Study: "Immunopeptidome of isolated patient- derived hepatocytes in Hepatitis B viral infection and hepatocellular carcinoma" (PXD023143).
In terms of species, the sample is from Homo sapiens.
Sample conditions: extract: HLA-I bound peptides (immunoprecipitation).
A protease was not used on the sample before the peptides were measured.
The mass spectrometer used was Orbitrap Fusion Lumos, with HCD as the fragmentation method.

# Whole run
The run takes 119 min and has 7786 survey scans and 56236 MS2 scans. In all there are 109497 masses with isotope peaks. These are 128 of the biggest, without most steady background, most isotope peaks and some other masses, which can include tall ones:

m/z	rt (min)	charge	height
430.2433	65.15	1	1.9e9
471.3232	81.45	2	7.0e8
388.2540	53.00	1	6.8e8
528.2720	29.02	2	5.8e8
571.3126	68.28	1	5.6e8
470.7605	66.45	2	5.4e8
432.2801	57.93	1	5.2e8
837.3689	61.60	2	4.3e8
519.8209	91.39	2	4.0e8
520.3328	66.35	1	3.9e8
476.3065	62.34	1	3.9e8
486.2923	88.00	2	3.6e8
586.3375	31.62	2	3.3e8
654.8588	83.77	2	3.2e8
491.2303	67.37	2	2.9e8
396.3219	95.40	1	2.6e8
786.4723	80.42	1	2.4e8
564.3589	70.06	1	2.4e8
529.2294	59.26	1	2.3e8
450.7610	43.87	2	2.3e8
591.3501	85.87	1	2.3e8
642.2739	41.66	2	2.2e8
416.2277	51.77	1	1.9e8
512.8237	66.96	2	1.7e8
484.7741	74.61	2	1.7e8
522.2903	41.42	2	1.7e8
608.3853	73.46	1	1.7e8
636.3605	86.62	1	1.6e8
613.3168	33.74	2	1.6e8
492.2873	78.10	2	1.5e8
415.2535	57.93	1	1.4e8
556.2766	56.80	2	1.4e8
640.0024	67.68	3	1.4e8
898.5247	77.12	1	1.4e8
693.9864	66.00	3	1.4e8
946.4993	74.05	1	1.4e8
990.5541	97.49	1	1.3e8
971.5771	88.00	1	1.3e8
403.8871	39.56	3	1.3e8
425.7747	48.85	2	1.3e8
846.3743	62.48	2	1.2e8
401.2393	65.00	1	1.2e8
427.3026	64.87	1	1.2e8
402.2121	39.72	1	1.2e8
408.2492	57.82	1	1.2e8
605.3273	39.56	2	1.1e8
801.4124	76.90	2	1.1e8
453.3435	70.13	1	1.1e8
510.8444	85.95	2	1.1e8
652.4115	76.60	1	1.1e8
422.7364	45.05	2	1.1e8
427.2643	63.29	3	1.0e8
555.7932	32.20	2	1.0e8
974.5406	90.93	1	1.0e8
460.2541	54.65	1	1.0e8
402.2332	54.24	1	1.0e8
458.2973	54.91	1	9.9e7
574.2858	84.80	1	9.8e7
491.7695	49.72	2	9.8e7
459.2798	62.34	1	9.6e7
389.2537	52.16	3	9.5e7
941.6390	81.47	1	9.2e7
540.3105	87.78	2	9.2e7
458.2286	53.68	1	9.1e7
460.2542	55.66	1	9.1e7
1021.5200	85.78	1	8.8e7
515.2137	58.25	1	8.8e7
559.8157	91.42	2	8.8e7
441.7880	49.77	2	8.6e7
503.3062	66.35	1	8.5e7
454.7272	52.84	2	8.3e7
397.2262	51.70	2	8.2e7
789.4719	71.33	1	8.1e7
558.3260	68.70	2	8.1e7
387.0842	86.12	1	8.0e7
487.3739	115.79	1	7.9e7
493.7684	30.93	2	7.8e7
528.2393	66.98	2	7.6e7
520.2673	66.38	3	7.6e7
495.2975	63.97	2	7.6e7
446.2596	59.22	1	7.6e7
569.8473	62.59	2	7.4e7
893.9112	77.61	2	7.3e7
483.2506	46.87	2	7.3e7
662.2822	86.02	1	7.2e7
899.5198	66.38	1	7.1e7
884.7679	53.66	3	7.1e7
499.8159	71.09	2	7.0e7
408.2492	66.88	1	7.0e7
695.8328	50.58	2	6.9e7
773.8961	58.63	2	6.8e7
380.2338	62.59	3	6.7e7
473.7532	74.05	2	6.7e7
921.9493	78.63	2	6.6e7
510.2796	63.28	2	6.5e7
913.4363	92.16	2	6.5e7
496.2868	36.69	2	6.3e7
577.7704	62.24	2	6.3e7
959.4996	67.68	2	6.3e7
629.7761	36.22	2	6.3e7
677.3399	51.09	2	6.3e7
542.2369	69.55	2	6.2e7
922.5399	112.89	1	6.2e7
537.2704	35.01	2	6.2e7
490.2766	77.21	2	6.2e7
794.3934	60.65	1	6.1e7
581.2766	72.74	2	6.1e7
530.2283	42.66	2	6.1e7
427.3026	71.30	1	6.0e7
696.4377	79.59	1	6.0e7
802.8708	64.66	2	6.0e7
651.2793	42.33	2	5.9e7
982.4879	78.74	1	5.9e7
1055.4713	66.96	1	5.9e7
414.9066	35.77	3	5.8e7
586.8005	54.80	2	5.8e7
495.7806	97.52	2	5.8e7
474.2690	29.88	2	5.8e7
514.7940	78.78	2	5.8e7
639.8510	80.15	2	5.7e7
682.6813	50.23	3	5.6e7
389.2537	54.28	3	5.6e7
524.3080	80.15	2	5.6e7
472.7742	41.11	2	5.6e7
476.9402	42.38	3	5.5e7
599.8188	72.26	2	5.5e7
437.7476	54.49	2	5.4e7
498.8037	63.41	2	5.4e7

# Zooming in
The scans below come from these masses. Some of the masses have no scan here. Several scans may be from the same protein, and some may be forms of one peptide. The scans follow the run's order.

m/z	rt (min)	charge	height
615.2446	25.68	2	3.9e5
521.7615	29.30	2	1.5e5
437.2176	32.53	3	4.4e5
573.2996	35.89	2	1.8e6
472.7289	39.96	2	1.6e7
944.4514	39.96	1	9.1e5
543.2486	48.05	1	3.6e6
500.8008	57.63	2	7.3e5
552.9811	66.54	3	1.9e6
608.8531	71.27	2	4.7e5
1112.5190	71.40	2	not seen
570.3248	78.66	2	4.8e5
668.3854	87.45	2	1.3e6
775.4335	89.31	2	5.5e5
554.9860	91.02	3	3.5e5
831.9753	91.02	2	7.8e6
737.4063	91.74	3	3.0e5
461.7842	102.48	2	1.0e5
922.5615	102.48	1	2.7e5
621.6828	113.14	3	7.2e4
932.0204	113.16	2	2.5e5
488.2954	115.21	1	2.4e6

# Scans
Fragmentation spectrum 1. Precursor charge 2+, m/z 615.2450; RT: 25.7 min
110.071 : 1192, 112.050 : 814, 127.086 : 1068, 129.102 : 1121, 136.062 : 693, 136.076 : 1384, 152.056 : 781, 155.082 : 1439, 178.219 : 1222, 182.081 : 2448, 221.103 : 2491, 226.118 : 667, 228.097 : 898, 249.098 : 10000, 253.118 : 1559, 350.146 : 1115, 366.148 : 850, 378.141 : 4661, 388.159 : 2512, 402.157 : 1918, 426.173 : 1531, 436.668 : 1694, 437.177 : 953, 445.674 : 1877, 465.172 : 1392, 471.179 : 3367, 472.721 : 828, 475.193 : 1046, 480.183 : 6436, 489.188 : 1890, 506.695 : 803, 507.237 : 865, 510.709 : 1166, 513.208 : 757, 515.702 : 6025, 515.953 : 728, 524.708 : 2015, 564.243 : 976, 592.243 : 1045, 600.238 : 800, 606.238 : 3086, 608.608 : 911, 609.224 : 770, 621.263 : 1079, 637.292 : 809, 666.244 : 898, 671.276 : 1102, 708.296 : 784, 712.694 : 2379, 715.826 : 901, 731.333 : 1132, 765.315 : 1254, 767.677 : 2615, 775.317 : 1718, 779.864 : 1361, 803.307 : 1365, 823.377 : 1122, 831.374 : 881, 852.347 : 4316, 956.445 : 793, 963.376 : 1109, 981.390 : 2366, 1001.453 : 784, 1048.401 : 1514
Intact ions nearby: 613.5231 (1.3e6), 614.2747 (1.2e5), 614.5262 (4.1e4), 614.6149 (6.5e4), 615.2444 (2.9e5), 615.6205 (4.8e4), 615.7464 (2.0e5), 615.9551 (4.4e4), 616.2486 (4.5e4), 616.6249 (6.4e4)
Peak labels: y(1) (182.08); y(2) (253.12); y(5) (564.24); y(6) (621.26); y(7) (708.30); y(8) (765.32); y(9) (852.35); y(10) (981.39); b(2) (249.10); b(3) (378.14); b(4) (465.17); b(6) (609.22); b(7) (666.24); b(8) (803.31); b(8) 2+ (402.16); b(9) 2+ (445.67); b(10) 2+ (489.19); b(11) (1048.40); b(11) 2+ (524.71); y(10)-H2O (963.38); b(9)-H2O 2+ (436.67); b(10)-H2O 2+ (480.18); b(11)-H2O 2+ (515.70); a(2) (221.10); a(3) (350.15); a(4) (437.18); a(8) (775.32); precursor-H2O 2+ (606.24); imm(H) (110.07); imm(Y) (136.08)
Rank 1: (-17.03)-QHESGSGHSSAY
Assignment confidence: 0.99
Runners-up: none in contention
From: Hornerin (HRNR, Q86YZ3), a common contaminant

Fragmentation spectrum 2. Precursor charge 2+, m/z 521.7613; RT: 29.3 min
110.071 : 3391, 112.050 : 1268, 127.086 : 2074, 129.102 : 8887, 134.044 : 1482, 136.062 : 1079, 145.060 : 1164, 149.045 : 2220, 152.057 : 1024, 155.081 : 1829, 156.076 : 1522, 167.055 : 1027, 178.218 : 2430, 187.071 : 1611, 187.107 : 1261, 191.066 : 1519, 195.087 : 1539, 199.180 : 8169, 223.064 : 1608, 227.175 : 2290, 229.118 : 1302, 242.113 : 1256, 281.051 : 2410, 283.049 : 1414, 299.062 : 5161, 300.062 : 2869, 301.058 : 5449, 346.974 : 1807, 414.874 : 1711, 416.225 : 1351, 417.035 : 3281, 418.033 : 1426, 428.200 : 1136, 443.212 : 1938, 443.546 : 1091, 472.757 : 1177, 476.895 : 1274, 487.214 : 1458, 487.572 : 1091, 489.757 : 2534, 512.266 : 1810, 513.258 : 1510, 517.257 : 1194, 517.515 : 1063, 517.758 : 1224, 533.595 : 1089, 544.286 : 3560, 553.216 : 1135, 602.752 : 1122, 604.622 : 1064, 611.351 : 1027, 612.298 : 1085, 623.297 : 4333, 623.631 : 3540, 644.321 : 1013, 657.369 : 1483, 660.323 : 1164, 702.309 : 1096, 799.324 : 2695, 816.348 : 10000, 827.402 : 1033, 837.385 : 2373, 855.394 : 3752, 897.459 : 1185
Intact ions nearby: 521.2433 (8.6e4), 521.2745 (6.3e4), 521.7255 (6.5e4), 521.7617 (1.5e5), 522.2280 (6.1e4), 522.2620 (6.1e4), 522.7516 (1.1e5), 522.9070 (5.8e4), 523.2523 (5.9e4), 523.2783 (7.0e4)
Peak labels: y(1) (156.08); y(4) (487.21); y(6) (702.31); y(7) (816.35); b(2) (227.18); y(7)-NH3 (799.32); a(2) (199.18); imm(H) (110.07)
Rank 1: LINSQTTEH
Assignment confidence: 0.90
Runners-up: none in contention
From: Isoleucine--tRNA ligase, mitochondrial (IARS2, Q9NSE4)

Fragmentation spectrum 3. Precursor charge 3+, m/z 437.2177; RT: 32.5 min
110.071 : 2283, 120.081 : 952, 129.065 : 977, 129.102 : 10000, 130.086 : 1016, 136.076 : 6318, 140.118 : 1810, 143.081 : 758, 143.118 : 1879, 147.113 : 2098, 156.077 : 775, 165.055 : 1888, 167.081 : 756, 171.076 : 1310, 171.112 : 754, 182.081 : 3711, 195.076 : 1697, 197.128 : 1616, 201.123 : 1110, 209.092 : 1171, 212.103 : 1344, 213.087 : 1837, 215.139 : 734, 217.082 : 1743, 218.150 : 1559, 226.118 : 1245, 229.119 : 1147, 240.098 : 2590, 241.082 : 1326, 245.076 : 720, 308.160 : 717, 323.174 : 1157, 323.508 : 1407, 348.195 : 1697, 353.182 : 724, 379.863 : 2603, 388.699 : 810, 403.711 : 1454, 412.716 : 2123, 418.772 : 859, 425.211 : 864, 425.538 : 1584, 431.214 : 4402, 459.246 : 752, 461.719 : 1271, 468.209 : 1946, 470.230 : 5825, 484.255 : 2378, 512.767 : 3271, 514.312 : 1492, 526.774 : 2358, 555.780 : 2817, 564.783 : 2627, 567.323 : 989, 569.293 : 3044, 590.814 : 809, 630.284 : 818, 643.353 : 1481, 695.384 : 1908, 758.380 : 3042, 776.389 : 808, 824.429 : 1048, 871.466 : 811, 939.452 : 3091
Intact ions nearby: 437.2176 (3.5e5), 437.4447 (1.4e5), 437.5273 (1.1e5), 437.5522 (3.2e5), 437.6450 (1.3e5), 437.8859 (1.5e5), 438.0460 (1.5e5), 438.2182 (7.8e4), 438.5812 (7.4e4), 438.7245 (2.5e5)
Peak labels: y(1) (182.08); y(4) (567.32); y(5) (695.38); y(5) 2+ (348.20); y(6) (824.43); y(6) 2+ (412.72); y(7) (939.45); y(7) 2+ (470.23); y(8) 2+ (526.77); b(9) 2+ (564.78); y(6)-H2O 2+ (403.71); y(7)-NH3 2+ (461.72); b(2)-H2O (240.10); b(2)-NH3 (241.08); b(3)-H2O (353.18); b(4)-H2O (468.21); b(9)-H2O 2+ (555.78); precursor-H2O 3+ (431.21); internal ID-CO (201.12); internal DE-CO (217.08); internal ID (229.12); internal DE (245.08); internal QRTK (514.31); imm(Y) (136.08)
Rank 1: QEIDEQRTKY
Assignment confidence: 0.99
Runners-up: none in contention
From: Cerebellar degeneration-related protein 2 (CDR2, Q01850)

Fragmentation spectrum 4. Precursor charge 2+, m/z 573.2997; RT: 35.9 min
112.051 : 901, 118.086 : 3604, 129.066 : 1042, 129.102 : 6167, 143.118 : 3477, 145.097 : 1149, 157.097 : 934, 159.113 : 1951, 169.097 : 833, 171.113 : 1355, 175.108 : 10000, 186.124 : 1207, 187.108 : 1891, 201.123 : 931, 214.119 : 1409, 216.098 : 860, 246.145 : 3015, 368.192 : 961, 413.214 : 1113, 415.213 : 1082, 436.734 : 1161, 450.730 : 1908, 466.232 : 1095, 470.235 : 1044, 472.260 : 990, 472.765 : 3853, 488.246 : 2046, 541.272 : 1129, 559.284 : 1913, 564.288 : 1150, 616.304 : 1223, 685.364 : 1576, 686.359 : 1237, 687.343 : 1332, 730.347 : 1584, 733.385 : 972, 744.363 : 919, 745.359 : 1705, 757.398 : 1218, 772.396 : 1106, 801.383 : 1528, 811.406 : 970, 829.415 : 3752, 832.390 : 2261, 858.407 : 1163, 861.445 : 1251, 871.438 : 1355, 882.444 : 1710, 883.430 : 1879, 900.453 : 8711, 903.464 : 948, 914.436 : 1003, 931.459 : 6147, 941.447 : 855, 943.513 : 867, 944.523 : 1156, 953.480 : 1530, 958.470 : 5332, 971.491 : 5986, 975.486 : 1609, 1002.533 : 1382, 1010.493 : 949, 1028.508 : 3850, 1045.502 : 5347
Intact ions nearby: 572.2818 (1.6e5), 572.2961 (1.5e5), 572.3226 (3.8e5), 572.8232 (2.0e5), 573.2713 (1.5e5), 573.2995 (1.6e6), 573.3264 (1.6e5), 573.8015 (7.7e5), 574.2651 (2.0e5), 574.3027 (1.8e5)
Peak labels: -
Rank 1: no reliable match

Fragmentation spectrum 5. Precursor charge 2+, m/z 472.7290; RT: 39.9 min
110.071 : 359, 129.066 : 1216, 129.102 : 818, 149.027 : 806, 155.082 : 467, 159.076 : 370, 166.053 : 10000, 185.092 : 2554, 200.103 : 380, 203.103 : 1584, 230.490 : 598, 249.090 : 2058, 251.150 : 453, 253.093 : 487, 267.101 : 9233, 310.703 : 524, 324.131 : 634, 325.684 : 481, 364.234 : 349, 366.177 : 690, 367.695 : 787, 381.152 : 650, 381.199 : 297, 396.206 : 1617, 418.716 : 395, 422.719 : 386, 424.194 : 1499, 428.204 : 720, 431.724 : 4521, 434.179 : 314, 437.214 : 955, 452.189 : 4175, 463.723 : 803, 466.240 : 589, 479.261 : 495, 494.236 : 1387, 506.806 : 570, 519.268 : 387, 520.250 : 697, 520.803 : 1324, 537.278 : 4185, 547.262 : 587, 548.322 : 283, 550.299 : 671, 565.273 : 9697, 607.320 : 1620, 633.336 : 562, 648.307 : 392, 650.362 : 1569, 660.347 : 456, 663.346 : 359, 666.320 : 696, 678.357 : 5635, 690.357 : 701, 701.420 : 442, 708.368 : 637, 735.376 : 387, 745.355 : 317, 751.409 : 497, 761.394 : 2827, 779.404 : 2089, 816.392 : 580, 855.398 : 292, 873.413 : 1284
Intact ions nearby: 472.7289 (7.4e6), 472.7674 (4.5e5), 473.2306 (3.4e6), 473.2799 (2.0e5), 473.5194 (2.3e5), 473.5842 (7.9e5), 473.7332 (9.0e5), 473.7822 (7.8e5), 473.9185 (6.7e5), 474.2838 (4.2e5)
Peak labels: y(1) (166.05); y(2) (267.10); y(6) (745.36); y(7) (816.39); y(8) (873.41); y(8) 2+ (437.21); b(2) (129.07); b(3) (200.10); b(5) (452.19); b(6) (565.27); b(7) (678.36); b(8) (779.40); y(2)-CH4SO (203.10); y(2)-H2O (249.09); y(8)-H2O (855.40); y(8)-H2O 2+ (428.20); b(5)-H2O (434.18); b(6)-H2O (547.26); b(7)-H2O (660.35); b(8)-H2O (761.39); b(8)-H2O 2+ (381.20); a(5) (424.19); a(6) (537.28); a(7) (650.36); a(8) (751.41); precursor-H2O 2+ (463.72); internal HI (251.15); internal DH (253.09); internal ADH (324.13); internal HII (364.23); internal DHI (366.18); internal GADH (381.15); internal DHII (479.26); imm(H) (110.07)
Rank 1: AGADHIITM(+15.99)
Assignment confidence: 0.99
Runners-up: none in contention
From: Ribose-phosphate pyrophosphokinase 2 (PRPS2, P11908) (or a close relative)

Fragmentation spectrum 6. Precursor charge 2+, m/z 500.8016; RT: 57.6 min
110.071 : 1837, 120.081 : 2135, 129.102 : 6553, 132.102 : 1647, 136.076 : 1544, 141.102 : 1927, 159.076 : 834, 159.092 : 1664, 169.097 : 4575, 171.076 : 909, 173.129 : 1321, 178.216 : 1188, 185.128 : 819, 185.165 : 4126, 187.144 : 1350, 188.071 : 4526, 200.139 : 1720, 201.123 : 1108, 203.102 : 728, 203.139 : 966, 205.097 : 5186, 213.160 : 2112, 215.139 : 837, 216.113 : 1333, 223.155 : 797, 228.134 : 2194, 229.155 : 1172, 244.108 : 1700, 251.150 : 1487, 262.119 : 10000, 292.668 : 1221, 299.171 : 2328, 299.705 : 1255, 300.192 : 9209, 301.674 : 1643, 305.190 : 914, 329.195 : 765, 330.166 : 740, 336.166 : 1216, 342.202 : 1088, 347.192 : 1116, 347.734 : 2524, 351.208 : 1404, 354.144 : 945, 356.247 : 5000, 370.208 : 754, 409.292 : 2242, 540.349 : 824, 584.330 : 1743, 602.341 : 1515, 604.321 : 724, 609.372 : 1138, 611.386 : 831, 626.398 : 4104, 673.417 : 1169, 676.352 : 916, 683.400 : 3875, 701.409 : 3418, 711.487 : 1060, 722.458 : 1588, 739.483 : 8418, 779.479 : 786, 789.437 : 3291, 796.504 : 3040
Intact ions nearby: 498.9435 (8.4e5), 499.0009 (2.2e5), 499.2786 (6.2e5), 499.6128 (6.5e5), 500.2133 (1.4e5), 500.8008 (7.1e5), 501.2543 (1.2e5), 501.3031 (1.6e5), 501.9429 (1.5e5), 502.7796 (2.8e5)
Peak labels: y(1) (205.10); y(2) (262.12); b(2) (200.14); b(6) (626.40); b(7) (739.48); b(8) (796.50); y(2)-H2O (244.11); b(6)-NH3 (609.37); b(6)-NH3 2+ (305.19); b(7)-NH3 (722.46); b(8)-NH3 (779.48); a(7) (711.49); internal ANL (299.17); imm(W) (159.09)
Rank 1: KAKANLIGW
Assignment confidence: 0.99
Runners-up: none in contention
From: PH-interacting protein (PHIP, Q8WWQ0)

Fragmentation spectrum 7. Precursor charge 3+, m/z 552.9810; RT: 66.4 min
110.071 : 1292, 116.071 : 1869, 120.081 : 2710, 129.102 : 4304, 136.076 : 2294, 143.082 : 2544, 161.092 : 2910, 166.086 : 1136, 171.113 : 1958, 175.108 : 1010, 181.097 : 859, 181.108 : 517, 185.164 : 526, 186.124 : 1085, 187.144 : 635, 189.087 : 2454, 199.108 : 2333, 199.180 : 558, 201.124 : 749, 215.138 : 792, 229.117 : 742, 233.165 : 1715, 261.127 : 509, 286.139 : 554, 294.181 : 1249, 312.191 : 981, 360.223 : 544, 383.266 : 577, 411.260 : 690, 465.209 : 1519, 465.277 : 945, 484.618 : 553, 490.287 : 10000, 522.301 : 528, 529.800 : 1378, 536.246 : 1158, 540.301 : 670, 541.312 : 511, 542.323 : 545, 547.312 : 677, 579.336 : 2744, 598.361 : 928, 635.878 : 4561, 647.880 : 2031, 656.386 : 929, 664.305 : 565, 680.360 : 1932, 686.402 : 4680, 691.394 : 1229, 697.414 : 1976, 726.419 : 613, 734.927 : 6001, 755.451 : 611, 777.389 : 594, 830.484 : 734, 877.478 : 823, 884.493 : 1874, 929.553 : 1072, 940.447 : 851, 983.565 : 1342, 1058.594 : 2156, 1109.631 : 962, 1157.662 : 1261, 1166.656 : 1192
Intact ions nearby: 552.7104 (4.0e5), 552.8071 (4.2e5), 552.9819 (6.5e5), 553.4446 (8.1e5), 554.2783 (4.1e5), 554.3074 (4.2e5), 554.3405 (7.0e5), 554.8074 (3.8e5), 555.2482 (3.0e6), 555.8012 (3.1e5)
Peak labels: y(2) (175.11); y(4) (360.22); y(6) 2+ (294.18); y(8) (830.48); y(9) (929.55); y(9) 2+ (465.28); y(10) (1058.59); y(10) 2+ (529.80); y(11) (1157.66); y(11) 2+ (579.34); y(12) 2+ (635.88); y(13) 2+ (686.40); y(14) 2+ (734.93); y(14) 3+ (490.29); b(2) (189.09); b(3) (286.14); y(7)-NH3 (726.42); a(2) (161.09); internal PTL (312.19); internal PTLV (411.26); internal PTLVE (540.30)
Rank 1: STPTLVEVSRNLGKVG
Assignment confidence: 0.99
Runners-up: none in contention
From: Albumin (ALB, P02768)

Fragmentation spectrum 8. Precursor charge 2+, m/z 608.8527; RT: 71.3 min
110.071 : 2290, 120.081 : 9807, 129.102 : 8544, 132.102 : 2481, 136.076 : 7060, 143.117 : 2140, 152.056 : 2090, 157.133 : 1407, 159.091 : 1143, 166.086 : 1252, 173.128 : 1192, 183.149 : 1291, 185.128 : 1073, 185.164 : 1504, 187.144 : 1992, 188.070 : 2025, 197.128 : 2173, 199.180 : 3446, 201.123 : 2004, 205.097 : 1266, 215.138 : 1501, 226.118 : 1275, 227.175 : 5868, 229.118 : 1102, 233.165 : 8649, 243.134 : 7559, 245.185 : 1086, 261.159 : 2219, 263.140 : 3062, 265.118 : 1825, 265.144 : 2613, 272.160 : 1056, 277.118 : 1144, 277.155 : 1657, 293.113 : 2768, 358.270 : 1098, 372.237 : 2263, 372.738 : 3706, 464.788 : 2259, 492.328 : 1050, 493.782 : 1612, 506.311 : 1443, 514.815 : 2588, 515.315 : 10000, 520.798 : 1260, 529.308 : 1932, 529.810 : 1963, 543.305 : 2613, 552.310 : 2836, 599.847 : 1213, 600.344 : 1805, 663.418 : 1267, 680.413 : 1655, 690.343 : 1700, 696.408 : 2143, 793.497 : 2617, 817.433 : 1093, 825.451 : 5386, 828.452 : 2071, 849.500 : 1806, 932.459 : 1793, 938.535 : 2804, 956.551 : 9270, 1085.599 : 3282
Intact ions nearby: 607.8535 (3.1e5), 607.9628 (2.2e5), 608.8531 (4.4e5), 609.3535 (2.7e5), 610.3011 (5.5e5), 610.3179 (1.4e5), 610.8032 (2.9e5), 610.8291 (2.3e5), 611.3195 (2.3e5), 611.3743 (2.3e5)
Peak labels: y(1) (132.10); y(6) (828.45); b(2) (261.16); b(5) (680.41); b(6) (793.50); b(7) (956.55); b(8) (1085.60); b(8) 2+ (543.31); y(2)-H2O (243.13); a(2) (233.17); precursor-H2O 2+ (599.85); precursor-NH3 2+ (600.34); imm(F) (120.08); imm(Y) (136.08)
Rank 1: FLKKYLYEI
Assignment confidence: 0.99
Runners-up: none in contention
From: Albumin (ALB, P02768)

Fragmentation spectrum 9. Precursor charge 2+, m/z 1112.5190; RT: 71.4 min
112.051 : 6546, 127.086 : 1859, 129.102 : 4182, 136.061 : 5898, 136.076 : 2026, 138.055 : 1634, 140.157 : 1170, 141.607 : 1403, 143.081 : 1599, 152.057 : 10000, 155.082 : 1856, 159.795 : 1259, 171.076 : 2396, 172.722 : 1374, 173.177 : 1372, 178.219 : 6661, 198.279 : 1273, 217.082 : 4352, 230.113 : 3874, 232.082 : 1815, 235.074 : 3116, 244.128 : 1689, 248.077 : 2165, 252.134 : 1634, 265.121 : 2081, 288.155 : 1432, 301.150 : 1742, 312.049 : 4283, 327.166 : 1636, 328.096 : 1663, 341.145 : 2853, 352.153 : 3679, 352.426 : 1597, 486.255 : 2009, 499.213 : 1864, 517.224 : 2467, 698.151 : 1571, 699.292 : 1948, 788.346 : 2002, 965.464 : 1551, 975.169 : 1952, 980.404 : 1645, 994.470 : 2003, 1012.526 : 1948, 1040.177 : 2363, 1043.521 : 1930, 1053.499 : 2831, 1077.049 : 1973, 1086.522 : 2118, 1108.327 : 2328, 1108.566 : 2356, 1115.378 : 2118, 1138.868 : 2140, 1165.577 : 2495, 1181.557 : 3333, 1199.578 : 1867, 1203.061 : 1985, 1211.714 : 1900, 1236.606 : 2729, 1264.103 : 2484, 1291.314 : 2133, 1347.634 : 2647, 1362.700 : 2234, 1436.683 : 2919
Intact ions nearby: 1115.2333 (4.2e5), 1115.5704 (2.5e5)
Peak labels: y(2) (265.12); y(3) (352.15); y(8) (965.46); y(10) (1165.58); y(11) (1236.61); y(13) (1436.68); b(2) (217.08); b(5) (517.22); b(8) (788.35); y(3)-CH4SO (288.16); y(12)-H2O (1347.63); b(5)-H2O (499.21); b(7)-H2O (699.29)
Rank 1: SETQAEAAAEALSKENLESM(+15.99)V
Assignment confidence: 0.90
Runners-up: none in contention
From: Glutaminase liver isoform, mitochondrial (GLS2, Q9UI32)

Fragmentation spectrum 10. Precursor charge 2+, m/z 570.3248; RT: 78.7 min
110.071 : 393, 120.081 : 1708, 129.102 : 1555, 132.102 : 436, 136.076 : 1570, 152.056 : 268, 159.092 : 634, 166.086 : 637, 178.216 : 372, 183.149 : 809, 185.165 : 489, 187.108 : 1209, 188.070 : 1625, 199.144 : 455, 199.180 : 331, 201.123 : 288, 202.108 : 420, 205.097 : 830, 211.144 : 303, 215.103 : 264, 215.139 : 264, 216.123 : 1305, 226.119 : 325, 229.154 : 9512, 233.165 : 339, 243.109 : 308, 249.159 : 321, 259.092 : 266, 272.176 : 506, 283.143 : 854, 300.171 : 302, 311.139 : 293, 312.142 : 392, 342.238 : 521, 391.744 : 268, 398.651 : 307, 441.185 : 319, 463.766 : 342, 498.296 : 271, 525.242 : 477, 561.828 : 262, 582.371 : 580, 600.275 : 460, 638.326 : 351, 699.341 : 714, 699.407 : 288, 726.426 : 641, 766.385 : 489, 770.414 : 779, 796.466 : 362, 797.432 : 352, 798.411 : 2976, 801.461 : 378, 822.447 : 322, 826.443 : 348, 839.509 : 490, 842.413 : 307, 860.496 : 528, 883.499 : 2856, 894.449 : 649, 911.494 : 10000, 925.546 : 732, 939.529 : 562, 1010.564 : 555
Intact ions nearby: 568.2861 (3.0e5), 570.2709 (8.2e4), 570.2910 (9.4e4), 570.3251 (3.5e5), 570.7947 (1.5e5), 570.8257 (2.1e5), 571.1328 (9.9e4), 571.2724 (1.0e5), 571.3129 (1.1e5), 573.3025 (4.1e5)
Peak labels: y(1) (132.10); y(2) (229.15); y(3) (342.24); y(8) (925.55); b(2) (215.10); b(5) (600.28); b(6) (699.34); b(7) (798.41); b(8) (911.49); y(2)-H2O (211.14); a(2) (187.11); a(7) (770.41); a(8) (883.50); internal VV (199.14)
Rank 1: DVDNRVVLPI
Assignment confidence: 0.99
Runners-up: none in contention
From: Cytochrome c oxidase subunit 2 (MT-CO2, P00403)

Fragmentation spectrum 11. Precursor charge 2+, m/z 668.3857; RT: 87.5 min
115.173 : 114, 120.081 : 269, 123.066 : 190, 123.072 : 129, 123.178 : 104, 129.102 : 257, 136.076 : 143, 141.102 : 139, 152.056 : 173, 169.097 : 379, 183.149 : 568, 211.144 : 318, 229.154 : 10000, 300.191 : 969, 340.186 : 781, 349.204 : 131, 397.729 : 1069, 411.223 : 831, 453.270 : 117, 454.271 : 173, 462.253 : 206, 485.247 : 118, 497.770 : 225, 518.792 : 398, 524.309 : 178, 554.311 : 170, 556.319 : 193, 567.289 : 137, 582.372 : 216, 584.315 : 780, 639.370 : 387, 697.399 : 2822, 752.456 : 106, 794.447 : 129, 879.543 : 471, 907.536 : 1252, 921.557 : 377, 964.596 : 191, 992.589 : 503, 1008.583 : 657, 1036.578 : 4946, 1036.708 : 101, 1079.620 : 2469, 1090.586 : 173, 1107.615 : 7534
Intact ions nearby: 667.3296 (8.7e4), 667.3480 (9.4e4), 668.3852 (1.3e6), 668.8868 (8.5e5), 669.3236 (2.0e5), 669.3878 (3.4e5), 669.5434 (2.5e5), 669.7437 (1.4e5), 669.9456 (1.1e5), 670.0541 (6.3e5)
Peak labels: y(2) (229.15); y(3) (300.19); y(6) (639.37); y(7) (752.46); b(4) (485.25); b(5) (584.32); b(6) (697.40); b(6) 2+ (349.20); b(7) (794.45); b(7) 2+ (397.73); b(8) (907.54); b(8) 2+ (454.27); b(9) (1036.58); b(9) 2+ (518.79); b(10) (1107.62); b(10) 2+ (554.31); y(2)-H2O (211.14); y(4)-H2O (411.22); y(5)-H2O (524.31); b(5)-NH3 (567.29); b(10)-NH3 (1090.59); a(5) (556.32); a(8) (879.54); a(9) (1008.58); a(10) (1079.62); internal AP-CO (141.10); internal AP (169.10); internal PIE (340.19); internal LPIE (453.27)
Rank 1: DNRVVLPIEAPI
Assignment confidence: 0.99
Runners-up: none in contention
From: Cytochrome c oxidase subunit 2 (MT-CO2, P00403)

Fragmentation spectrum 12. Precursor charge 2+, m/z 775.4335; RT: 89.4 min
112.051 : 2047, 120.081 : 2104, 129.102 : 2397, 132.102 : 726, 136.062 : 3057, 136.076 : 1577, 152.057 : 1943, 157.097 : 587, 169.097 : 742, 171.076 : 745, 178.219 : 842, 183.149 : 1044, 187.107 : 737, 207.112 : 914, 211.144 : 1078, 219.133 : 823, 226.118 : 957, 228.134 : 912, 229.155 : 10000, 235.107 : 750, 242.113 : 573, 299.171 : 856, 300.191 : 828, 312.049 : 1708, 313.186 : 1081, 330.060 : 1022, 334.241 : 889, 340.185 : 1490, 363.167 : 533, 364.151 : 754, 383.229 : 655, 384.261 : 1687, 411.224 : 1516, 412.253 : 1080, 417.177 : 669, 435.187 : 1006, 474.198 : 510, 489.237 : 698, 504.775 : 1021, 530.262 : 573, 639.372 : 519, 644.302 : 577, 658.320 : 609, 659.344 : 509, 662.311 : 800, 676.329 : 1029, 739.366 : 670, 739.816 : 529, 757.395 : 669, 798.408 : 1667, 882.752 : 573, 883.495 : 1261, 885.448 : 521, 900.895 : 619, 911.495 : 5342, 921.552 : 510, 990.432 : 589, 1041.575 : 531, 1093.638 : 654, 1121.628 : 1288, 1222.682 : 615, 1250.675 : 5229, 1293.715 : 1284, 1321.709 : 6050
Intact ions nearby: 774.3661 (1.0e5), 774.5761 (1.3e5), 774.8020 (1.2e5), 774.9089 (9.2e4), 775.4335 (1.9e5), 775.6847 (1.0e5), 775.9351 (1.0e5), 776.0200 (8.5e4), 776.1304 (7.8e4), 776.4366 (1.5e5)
Compared with scan 11, the neutral mass is about 214.10 Da heavier. The peaks in common include that scan's y(2), y(3) and y(6). Moved by the same mass, divided by the ion's charge: that scan's b(5) to 798.41 (b(7) here), b(6) to 911.50 (b(8) here), b(7) 2+ to 504.78 (b(9) 2+ here), b(8) to 1121.63 (b(10) here), b(9) to 1250.68 (b(11) here).
Peak labels: y(1) (132.10); y(2) (229.16); y(3) (300.19); y(6) (639.37); b(7) (798.41); b(8) (911.50); b(9) 2+ (504.78); b(10) (1121.63); b(11) (1250.68); b(12) (1321.71); y(2)-H2O (211.14); y(4)-H2O (411.22); a(2) (187.11); a(8) (883.50); a(10) (1093.64); a(11) (1222.68); a(12) (1293.72); internal AP (169.10); internal PIE (340.19)
Rank 1: DVDNRVVLPIEAPI
Assignment confidence: 0.99
Runners-up: none in contention
From: Cytochrome c oxidase subunit 2 (MT-CO2, P00403)

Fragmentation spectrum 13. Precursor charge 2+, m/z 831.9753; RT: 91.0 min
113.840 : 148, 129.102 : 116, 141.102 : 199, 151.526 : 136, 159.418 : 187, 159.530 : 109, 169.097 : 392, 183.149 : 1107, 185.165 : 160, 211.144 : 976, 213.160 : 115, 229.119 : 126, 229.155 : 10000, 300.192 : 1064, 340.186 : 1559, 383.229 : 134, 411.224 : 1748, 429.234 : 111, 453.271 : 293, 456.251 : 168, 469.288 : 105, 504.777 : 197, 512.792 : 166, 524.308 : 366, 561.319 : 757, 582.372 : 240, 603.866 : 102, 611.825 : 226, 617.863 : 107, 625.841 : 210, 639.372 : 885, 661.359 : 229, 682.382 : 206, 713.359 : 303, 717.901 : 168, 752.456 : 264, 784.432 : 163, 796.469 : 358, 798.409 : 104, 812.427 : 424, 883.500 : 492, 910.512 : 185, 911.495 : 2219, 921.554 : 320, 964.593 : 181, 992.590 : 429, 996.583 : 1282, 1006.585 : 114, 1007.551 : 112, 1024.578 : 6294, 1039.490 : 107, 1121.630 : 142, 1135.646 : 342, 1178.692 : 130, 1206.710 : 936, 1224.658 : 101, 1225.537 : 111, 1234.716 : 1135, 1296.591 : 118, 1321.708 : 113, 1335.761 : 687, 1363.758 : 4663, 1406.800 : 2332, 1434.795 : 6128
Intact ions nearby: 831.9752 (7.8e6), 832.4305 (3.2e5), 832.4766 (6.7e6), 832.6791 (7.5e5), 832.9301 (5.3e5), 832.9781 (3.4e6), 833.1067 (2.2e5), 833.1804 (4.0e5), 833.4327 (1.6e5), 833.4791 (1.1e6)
Against scan 12, the neutral mass is about 113.08 Da heavier. Shared peaks include that scan's y(2), y(3) and y(6). Moved by the same mass, divided by the ion's charge: scan 12's b(7) to 911.50 (b(8) here), b(8) to 1024.58 (b(9) here), b(9) 2+ to 561.32 (b(10) 2+ here), b(10) to 1234.72 (b(11) here), b(11) to 1363.76 (b(12) here).
Peak labels: y(2) (229.16); y(3) (300.19); y(4) (429.23); y(6) (639.37); y(7) (752.46); y(12) (1335.76); b(2) (229.12); b(6) (713.36); b(7) (812.43); b(8) (911.50); b(8) 2+ (456.25); b(9) (1024.58); b(9) 2+ (512.79); b(10) (1121.63); b(10) 2+ (561.32); b(11) (1234.72); b(11) 2+ (617.86); b(12) (1363.76); b(12) 2+ (682.38); b(13) (1434.80); b(13) 2+ (717.90); y(2)-H2O (211.14); y(4)-H2O (411.22); y(5)-H2O (524.31); b(9)-NH3 (1007.55); a(7) (784.43); a(8) (883.50); a(9) (996.58); a(13) (1406.80); internal AP-CO (141.10); internal AP (169.10); internal VL-CO (185.17); internal VL (213.16); internal PIE (340.19); internal LPIE (453.27); internal NRVV (469.29)
Rank 1: LDVDNRVVLPIEAPI
Assignment confidence: 0.99
Runners-up: none in contention
From: Cytochrome c oxidase subunit 2 (MT-CO2, P00403)

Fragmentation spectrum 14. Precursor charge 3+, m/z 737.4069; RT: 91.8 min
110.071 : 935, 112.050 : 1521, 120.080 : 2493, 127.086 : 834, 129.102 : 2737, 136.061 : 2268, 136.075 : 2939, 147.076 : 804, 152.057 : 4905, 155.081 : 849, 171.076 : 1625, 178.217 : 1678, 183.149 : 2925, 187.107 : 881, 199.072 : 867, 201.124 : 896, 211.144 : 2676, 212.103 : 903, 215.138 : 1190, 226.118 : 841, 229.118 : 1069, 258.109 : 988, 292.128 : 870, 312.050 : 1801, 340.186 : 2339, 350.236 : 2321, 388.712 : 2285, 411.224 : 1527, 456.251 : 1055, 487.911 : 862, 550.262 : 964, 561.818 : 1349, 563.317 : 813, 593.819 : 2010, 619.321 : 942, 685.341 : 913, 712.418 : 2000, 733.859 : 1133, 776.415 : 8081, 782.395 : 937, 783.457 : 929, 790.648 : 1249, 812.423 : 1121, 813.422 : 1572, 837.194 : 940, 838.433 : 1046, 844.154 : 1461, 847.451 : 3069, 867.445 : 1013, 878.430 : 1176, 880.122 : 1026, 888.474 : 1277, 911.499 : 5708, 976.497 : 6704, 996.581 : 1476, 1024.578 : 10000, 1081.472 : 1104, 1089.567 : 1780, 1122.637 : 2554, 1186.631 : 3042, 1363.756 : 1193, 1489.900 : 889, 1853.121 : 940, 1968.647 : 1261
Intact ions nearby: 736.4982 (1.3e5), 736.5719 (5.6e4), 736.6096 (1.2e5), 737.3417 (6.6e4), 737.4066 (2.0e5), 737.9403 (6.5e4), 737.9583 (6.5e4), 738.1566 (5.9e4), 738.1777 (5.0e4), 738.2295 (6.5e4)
Against scan 13, the neutral mass is about 547.26 Da heavier. Shared peaks include that scan's b(2), b(7), b(8), b(8) 2+, b(9) and b(12). Moved by the same mass: scan 13's y(2) to 776.42 (y(6) here), y(3) to 847.45 (y(7) here), y(4) to 976.50 (y(8) here), y(6) to 1186.63 (y(10) here).
Peak labels: y(5) 2+ (340.19); y(6) (776.42); y(6) 2+ (388.71); y(7) (847.45); y(8) (976.50); y(9) (1089.57); y(10) (1186.63); y(10) 2+ (593.82); b(2) (229.12); b(7) (812.42); b(8) (911.50); b(8) 2+ (456.25); b(9) (1024.58); b(12) (1363.76); y(6)-CH4SO (712.42); y(7)-CH4SO (783.46); y(10)-CH4SO (1122.64); y(10)-CH4SO 2+ (561.82); a(2) (201.12); a(9) (996.58); internal LP-CO (183.15); internal LP (211.14); internal PIEA (411.22)
Rank 1: LDVDNRVVLPIEAPIRM(+15.99)MI
Assignment confidence: 0.55
Runners-up: LDVDNRVVLPIEAPIRMM(+15.99)I (0.45)
Too few site-determining ions to place the modification firmly.
From: Cytochrome c oxidase subunit 2 (MT-CO2, P00403)

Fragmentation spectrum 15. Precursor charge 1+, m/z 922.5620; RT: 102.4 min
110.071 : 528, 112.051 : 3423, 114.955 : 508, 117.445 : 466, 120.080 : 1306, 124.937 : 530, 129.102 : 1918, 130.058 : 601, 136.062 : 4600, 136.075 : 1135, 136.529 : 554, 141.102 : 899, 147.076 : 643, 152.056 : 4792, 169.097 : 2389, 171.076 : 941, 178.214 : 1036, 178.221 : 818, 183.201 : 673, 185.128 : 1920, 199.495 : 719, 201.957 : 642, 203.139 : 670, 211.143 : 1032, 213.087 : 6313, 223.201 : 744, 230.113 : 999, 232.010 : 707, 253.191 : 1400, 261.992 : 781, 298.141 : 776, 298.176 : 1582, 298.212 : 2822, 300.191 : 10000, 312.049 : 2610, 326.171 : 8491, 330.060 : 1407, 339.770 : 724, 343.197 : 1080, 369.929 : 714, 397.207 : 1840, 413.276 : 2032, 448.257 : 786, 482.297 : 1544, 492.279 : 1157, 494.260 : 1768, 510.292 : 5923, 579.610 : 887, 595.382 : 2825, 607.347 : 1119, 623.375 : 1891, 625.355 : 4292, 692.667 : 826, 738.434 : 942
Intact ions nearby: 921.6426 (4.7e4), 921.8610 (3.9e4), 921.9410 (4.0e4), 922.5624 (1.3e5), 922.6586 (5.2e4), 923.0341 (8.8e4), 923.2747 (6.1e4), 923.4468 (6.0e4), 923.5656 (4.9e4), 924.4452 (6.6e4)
Peak labels: y(2) (203.14); y(3) (300.19); y(4) (413.28); y(6) (625.36); y(7) (738.43); b(2) (185.13); b(3) (298.21); b(5) (510.29); b(6) (623.38); y(6)-H2O (607.35); b(5)-H2O (492.28); a(5) (482.30); a(6) (595.38); internal LPD (326.17); internal DLPA (397.21); internal PDLPA (494.26)
Rank 1: ALLPDLPAL
Assignment confidence: 0.99
Runners-up: none in contention
From: Nitric oxide-associated protein 1 (NOA1, Q8NC60)

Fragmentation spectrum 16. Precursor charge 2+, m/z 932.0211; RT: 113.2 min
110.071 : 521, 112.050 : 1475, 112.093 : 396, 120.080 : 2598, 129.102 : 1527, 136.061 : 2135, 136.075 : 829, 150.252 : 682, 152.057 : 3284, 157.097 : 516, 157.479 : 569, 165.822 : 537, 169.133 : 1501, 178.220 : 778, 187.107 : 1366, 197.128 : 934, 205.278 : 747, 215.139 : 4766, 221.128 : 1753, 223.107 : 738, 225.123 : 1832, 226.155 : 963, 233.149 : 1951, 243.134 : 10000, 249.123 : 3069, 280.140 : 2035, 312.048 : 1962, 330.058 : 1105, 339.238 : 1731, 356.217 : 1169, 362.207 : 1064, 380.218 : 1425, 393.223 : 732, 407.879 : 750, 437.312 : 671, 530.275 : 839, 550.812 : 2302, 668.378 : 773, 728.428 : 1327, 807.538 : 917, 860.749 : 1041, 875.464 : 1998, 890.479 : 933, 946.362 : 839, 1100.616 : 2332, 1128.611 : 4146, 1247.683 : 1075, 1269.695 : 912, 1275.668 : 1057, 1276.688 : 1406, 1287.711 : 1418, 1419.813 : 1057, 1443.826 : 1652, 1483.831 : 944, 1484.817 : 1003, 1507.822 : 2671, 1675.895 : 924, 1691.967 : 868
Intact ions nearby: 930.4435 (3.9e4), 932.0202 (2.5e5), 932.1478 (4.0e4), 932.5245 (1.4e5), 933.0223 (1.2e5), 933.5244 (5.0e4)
Peak labels: y(2) (233.15); y(3) (380.22); y(13) (1507.82); b(2) (243.13); b(3) (356.22); b(7) (807.54); b(11) (1287.71); b(13) (1483.83); y(3)-H2O (362.21); y(13)-CH4SO (1443.83); b(2)-H2O (225.12); b(11)-H2O (1269.70); a(2) (215.14); internal PLK (339.24); internal LIPL (437.31); imm(F) (120.08)
Rank 1: ELIPLKIFEM(+15.99)GPVFTL
Assignment confidence: 0.90
Runners-up: none in contention
From: Cytochrome c oxidase subunit 2 (MT-CO2, P00403)

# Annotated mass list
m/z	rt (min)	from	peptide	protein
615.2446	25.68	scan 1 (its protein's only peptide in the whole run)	(-17.03)-QHESGSGHSSAY	HRNR, a contaminant (rests on one peptide)
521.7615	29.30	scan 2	LINSQTTEH	IARS2
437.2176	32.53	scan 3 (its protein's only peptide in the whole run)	QEIDEQRTKY	CDR2 (rests on one peptide)
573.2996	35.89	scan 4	unlabelled	-
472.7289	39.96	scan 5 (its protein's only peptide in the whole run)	AGADHIITM(+15.99)	PRPS2 (or a close relative) (rests on one peptide)
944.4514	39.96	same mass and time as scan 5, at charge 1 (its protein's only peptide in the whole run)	AGADHIITM(+15.99)	PRPS2 (or a close relative) (rests on one peptide)
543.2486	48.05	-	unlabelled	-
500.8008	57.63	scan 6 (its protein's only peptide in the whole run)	KAKANLIGW	PHIP (rests on one peptide)
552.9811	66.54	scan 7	STPTLVEVSRNLGKVG	ALB
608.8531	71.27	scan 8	FLKKYLYEI	ALB
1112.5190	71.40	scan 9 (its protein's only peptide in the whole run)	SETQAEAAAEALSKENLESM(+15.99)V	GLS2 (rests on one peptide)
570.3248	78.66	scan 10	DVDNRVVLPI	MT-CO2
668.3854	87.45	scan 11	DNRVVLPIEAPI	MT-CO2
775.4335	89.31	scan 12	DVDNRVVLPIEAPI	MT-CO2
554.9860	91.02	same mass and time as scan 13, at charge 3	LDVDNRVVLPIEAPI	MT-CO2
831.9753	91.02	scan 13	LDVDNRVVLPIEAPI	MT-CO2
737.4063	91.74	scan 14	LDVDNRVVLPIEAPIRM(+15.99)MI (site uncertain)	MT-CO2
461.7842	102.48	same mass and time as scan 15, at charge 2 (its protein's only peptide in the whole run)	ALLPDLPAL	NOA1 (rests on one peptide)
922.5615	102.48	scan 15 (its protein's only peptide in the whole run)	ALLPDLPAL	NOA1 (rests on one peptide)
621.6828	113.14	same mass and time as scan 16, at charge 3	ELIPLKIFEM(+15.99)GPVFTL	MT-CO2
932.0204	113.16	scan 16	ELIPLKIFEM(+15.99)GPVFTL	MT-CO2
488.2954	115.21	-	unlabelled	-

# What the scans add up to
- Scans 7 and 8: 2 peptides of Albumin (ALB, P02768). These scans cover residues 158-166 and 443-458 of its 609 residues.
- Scans 10, 11, 12, 13, 14 and 16: 6 peptides of Cytochrome c oxidase subunit 2 (MT-CO2, P00403). These scans cover residues 136-154 and 212-227 of its 227 residues.